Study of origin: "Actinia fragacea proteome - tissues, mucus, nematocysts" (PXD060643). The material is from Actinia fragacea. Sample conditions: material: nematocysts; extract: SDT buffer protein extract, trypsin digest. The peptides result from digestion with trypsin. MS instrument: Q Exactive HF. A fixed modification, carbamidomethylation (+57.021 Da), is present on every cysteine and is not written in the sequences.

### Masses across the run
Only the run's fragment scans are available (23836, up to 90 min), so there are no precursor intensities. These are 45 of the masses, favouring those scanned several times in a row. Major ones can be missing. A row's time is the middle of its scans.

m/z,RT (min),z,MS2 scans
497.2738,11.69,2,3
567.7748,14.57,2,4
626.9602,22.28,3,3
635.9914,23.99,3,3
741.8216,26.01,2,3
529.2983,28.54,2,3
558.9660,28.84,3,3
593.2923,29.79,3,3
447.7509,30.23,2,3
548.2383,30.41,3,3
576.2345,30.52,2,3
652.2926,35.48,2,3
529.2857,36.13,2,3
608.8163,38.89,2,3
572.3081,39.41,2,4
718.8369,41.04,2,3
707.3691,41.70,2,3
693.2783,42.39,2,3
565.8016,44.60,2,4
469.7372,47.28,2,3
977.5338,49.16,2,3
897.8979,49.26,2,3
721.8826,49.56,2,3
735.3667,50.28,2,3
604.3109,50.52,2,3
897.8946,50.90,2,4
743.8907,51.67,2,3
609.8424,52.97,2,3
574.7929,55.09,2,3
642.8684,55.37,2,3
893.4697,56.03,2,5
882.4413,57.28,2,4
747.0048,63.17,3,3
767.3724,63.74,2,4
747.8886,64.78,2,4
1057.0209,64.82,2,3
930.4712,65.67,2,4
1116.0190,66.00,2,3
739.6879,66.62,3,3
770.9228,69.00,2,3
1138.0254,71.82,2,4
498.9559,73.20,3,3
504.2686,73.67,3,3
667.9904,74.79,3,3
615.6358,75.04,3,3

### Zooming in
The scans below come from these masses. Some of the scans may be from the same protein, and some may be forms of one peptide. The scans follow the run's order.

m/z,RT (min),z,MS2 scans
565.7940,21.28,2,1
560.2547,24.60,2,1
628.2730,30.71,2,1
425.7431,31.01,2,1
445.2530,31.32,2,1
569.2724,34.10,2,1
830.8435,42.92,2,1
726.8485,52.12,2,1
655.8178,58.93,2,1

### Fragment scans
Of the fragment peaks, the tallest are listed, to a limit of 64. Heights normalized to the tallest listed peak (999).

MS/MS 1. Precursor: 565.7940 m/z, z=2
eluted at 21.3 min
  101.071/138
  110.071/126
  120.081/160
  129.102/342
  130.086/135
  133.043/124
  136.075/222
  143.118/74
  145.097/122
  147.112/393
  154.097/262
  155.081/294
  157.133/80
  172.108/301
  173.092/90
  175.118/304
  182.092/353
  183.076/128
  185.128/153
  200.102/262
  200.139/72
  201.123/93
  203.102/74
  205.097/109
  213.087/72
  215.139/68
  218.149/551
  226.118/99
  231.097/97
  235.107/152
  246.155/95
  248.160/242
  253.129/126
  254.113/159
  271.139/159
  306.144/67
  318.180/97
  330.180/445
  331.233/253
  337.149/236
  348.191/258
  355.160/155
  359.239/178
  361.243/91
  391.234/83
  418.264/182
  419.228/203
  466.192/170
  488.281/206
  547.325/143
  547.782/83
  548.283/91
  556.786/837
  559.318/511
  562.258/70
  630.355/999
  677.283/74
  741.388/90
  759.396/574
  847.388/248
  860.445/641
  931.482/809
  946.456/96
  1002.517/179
Peptide: QAATEAAEIAR, 99%
From: MORN repeat-containing protein 4-like (LOC116289962, A0A6P8HCG5, Actinia tenebrosa)
Peak assignments: 101.071 a1, 145.097 int. AT-28, 155.081 int. AT-18, 157.133 int. IA-28, 172.108 a2, 173.092 int. AT, 175.118 y1, 182.092 b2-18, 183.076 b2-17, 185.128 int. IA, 200.102 b2, 203.102 int. TE-28, 213.087 int. TE-18, 231.097 int. TE, 246.155 y2, 253.129 b3-18, 254.113 b3-17, 271.139 b3, 355.160 b4-17, 359.239 y3, 488.281 y4, 556.786 prec-18^2, 559.318 y5, 630.355 y6, 741.388 y7-18, 759.396 y7, 860.445 y8, 931.482 y9, 1002.517 y10

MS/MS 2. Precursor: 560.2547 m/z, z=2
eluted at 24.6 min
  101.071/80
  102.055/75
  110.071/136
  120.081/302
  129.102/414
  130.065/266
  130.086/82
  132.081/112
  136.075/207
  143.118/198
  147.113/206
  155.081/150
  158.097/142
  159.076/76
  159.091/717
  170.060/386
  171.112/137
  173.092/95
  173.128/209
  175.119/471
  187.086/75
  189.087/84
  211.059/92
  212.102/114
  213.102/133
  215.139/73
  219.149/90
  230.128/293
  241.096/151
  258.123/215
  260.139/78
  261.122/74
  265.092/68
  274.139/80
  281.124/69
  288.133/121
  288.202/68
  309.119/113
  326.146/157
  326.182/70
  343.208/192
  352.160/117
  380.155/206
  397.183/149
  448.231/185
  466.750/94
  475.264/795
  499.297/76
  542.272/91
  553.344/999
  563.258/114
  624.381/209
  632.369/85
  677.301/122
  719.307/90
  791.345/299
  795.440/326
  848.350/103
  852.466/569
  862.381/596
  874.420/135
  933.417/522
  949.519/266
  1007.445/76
Peptide: WAANNDCIR, 99%
From: Keratinocyte proline-rich protein-like isoform X1 (LOC116291104, A0A6P8HGJ1, Actinia tenebrosa) (or a close relative)
Peak assignments: 159.091 immonium W, 175.119 y1, 230.128 a2, 258.123 b2, 288.202 y2, 448.231 y3, 563.258 y4, 677.301 y5, 791.345 y6, 862.381 y7, 933.417 y8

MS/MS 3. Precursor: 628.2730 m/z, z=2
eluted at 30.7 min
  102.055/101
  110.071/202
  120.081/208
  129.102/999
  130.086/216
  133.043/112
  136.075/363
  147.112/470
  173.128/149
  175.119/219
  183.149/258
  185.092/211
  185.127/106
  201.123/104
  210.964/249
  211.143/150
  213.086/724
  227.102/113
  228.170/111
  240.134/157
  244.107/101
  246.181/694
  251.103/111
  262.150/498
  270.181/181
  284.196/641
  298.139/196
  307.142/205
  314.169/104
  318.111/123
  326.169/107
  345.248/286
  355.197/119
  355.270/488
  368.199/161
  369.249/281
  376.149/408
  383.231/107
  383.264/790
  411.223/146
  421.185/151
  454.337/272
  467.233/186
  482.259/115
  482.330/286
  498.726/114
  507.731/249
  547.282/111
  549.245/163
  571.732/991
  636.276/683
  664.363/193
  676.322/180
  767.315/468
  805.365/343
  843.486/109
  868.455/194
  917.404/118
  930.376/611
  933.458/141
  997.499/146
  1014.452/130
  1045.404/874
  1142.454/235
Peptide: LPDYMSQNCK, 90%
From: Keratinocyte proline-rich protein-like isoform X1 (LOC116291104, A0A6P8HGJ1, Actinia tenebrosa) (or a close relative)
Peak assignments: 129.102 y1-18, 130.086 y1-17, 133.043 immonium C(cam), 136.075 immonium Y, 147.112 y1, 183.149 a2, 211.143 b2, 307.142 y2, 326.169 b3, 376.149 int. PDY, 421.185 y3, 549.245 y4, 571.732 y9^2, 636.276 y5, 767.315 y6, 930.376 y7, 1045.404 y8, 1142.454 y9

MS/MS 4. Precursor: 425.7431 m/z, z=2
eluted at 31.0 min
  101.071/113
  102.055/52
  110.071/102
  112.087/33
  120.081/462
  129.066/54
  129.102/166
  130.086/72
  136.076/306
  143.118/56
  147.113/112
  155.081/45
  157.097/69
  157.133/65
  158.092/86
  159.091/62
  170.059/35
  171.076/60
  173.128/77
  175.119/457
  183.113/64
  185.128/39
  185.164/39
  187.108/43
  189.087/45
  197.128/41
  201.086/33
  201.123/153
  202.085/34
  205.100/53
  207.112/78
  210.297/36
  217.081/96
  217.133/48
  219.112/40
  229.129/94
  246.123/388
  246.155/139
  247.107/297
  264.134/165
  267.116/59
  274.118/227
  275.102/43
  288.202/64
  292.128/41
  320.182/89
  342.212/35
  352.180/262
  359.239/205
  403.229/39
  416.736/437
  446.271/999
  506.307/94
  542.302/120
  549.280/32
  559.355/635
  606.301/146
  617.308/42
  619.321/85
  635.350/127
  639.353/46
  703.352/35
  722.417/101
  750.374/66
Peptide: QYISLAR, 99%
From: Metalloendopeptidase (LOC116290999, A0A6P8HE49, Actinia tenebrosa)
Peak assignments: 101.071 a1, 112.087 immonium R-17, 136.076 immonium Y, 157.133 int. LA-28, 158.092 y1-17, 173.128 int. IS-28, 175.119 y1, 183.113 int. IS-18, 185.128 int. LA, 201.123 int. IS, 229.129 y2-17, 246.155 y2, 264.134 a2, 274.118 b2-18, 275.102 b2-17, 292.128 b2, 342.212 y3-17, 359.239 y3, 416.736 prec-18^2, 446.271 y4, 559.355 y5, 722.417 y6

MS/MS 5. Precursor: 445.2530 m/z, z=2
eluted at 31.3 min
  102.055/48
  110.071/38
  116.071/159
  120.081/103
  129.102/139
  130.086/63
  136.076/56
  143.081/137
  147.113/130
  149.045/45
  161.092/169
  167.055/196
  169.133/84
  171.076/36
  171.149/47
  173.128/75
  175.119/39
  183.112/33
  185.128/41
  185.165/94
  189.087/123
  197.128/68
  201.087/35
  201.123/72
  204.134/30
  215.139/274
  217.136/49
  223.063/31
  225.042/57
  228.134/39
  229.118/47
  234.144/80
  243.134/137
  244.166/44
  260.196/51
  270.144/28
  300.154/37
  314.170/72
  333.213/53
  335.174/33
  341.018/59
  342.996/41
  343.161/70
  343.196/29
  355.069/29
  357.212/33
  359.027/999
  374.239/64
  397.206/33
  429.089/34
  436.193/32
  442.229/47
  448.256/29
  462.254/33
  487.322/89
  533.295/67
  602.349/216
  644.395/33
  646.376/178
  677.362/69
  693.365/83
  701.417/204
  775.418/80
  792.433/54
Peptide: STVDINLK, 99%
From: Keratinocyte proline-rich protein-like isoform X1 (LOC116291104, A0A6P8HGJ1, Actinia tenebrosa) (or a close relative)
Peak assignments: 129.102 y1-18, 130.086 y1-17, 147.113 y1, 161.092 a2, 171.076 b2-18, 189.087 b2, 244.166 y4^2, 260.196 y2, 270.144 b3-18, 343.161 int. DIN, 357.212 y3-17, 374.239 y3, 442.229 int. VDIN, 487.322 y4, 602.349 y5, 701.417 y6

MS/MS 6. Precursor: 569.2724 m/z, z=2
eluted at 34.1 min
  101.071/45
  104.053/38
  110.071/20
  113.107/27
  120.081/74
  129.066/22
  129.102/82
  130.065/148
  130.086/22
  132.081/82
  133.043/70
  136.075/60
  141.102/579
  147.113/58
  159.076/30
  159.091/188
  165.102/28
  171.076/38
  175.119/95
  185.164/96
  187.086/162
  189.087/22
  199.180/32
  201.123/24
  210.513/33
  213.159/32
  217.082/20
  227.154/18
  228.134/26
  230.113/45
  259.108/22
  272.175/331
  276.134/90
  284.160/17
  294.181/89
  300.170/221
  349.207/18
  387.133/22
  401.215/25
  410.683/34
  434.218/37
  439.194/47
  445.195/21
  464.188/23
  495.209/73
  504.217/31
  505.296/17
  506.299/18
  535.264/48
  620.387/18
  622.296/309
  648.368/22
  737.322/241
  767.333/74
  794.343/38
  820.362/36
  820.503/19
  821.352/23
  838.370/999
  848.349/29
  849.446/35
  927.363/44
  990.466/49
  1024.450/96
Peptide: LWTDSTCVR, 99%
From: Metalloendopeptidase (LOC116290999, A0A6P8HE49, Actinia tenebrosa)
Peak assignments: 133.043 immonium C(cam), 159.091 immonium W, 171.076 int. ST-18, 175.119 y1, 189.087 int. ST, 217.082 int. TD, 272.175 a2, 300.170 b2, 401.215 b3, 410.683 y7-18^2, 434.218 y3, 504.217 y8-17^2, 535.264 y4, 622.296 y5, 737.322 y6, 820.362 y7-18, 821.352 y7-17, 838.370 y7, 1024.450 y8

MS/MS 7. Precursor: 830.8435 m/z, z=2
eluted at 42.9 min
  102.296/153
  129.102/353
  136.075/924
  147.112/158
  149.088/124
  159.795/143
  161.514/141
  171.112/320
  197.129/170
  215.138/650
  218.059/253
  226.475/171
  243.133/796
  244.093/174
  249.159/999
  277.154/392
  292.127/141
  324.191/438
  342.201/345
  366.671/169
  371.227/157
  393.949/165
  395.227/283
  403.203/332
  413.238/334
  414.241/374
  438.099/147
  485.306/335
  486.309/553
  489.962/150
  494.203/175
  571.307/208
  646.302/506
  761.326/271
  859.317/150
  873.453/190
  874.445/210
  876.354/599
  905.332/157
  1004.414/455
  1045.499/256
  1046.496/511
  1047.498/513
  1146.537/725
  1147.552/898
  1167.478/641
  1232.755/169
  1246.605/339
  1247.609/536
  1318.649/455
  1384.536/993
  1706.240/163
Peptide: YLGCYQDDGWNNR, 99%
From: Protein kinase C-binding protein NELL1-like (LOC116287166, A0A6P8H1Z0, Actinia tenebrosa)
Peak assignments: 136.075 immonium Y, 249.159 a2, 277.154 b2, 403.203 y3, 494.203 b4, 646.302 y5, 761.326 y6, 859.317 y7-17, 876.354 y7, 1004.414 y8, 1167.478 y9, 1384.536 y11

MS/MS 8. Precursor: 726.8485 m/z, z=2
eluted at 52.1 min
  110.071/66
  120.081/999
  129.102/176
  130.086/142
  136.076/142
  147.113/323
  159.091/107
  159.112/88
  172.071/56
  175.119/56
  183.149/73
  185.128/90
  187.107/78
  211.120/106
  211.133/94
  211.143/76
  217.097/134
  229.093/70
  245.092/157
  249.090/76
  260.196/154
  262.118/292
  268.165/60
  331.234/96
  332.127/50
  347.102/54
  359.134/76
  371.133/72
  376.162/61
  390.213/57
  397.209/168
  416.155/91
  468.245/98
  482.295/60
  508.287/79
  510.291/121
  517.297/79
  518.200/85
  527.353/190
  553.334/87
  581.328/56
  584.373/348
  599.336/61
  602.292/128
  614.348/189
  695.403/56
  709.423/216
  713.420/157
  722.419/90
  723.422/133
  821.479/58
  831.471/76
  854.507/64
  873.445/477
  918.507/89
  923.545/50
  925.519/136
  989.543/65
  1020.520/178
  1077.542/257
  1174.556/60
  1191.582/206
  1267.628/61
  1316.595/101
Peptide: FNNGFCEGPGLLK, 99%
From: MORN repeat-containing protein 4-like (LOC116289962, A0A6P8HCG5, Actinia tenebrosa)
Peak assignments: 120.081 immonium F, 129.102 y1-18, 130.086 y1-17, 147.113 y1, 172.071 int. NG, 229.093 int. NN, 245.092 b2-17, 260.196 y2, 262.118 b2, 268.165 int. PGL, 347.102 int. CEG, 359.134 b3-17, 376.162 b3, 416.155 b4-17, 527.353 y5, 584.373 y6, 695.403 y7-18, 713.420 y7, 873.445 y8, 1020.520 y9, 1077.542 y10, 1174.556 y11-17, 1191.582 y11

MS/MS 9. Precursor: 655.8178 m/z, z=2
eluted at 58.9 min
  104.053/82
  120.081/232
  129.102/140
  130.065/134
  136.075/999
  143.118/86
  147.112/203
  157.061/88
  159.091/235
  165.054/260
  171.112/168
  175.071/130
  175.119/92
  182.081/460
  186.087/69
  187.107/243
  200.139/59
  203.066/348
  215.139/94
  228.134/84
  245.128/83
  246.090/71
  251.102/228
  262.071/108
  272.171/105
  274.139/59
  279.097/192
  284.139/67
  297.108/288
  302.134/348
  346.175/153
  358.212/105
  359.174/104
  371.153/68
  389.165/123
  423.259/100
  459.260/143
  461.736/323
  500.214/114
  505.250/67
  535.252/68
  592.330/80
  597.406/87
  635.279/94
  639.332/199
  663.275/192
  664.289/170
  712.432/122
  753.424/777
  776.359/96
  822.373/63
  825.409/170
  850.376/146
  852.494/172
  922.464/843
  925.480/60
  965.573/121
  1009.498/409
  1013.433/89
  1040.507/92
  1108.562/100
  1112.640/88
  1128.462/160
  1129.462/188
Peptide: SDVSPWTDYIK, 99%
From: Metabotropic glutamate receptor 8-like (LOC116297229, A0A6P8I172, Actinia tenebrosa)
Peak assignments: 129.102 y1-18, 136.075 immonium Y, 147.112 y1, 159.091 immonium W, 175.071 a2, 187.107 int. VS, 203.066 b2, 251.102 int. DY-28, 274.139 a3, 279.097 int. DY, 284.139 int. PW, 302.134 b3, 371.153 b4-18, 389.165 b4, 423.259 y3, 461.736 y7^2, 500.214 int. PWTD, 505.250 y8^2, 639.332 y5, 663.275 int. PWTDY, 776.359 int. PWTDYI, 825.409 y6, 922.464 y7, 1009.498 y8, 1108.562 y9
Likely also present: TPFLVPSPVPTR (2+, m/z 655.88): 175.119 y1, 346.175 b3, 459.260 b4, 753.424 y7, 852.494 y8, 965.573 y9, 1112.640 y10

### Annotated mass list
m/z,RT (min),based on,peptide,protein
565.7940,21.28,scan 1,QAATEAAEIAR,MORN repeat-containing protein 4-like (A0A6P8HCG5)
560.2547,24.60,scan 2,WAANNDCIR,Keratinocyte proline-rich protein-like isoform X1 (A0A6P8HGJ1) (or a close relative)
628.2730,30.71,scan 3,LPDYMSQNCK,Keratinocyte proline-rich protein-like isoform X1 (A0A6P8HGJ1) (or a close relative)
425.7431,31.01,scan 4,QYISLAR,Metalloendopeptidase (A0A6P8HE49)
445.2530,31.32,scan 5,STVDINLK,Keratinocyte proline-rich protein-like isoform X1 (A0A6P8HGJ1) (or a close relative)
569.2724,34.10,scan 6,LWTDSTCVR,Metalloendopeptidase (A0A6P8HE49)
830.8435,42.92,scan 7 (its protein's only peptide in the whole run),YLGCYQDDGWNNR,Protein kinase C-binding protein NELL1-like (A0A6P8H1Z0) (rests on one peptide)
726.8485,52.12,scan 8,FNNGFCEGPGLLK,MORN repeat-containing protein 4-like (A0A6P8HCG5)
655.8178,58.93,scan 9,SDVSPWTDYIK,Metabotropic glutamate receptor 8-like (A0A6P8I172)

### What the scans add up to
- Scans 1 and 8: 2 peptides of MORN repeat-containing protein 4-like (LOC116289962, A0A6P8HCG5, Actinia tenebrosa). These scans cover residues 48-60 and 141-151 of its 166 residues.
- Scans 2, 3 and 5: 3 peptides of Keratinocyte proline-rich protein-like isoform X1 (LOC116291104, A0A6P8HGJ1, Actinia tenebrosa). These scans cover residues 124-142 and 172-179 of its 375 residues.
- Scans 4 and 6: 2 peptides of Metalloendopeptidase (LOC116290999, A0A6P8HE49, Actinia tenebrosa). These scans cover residues 84-92 and 122-128 of its 347 residues.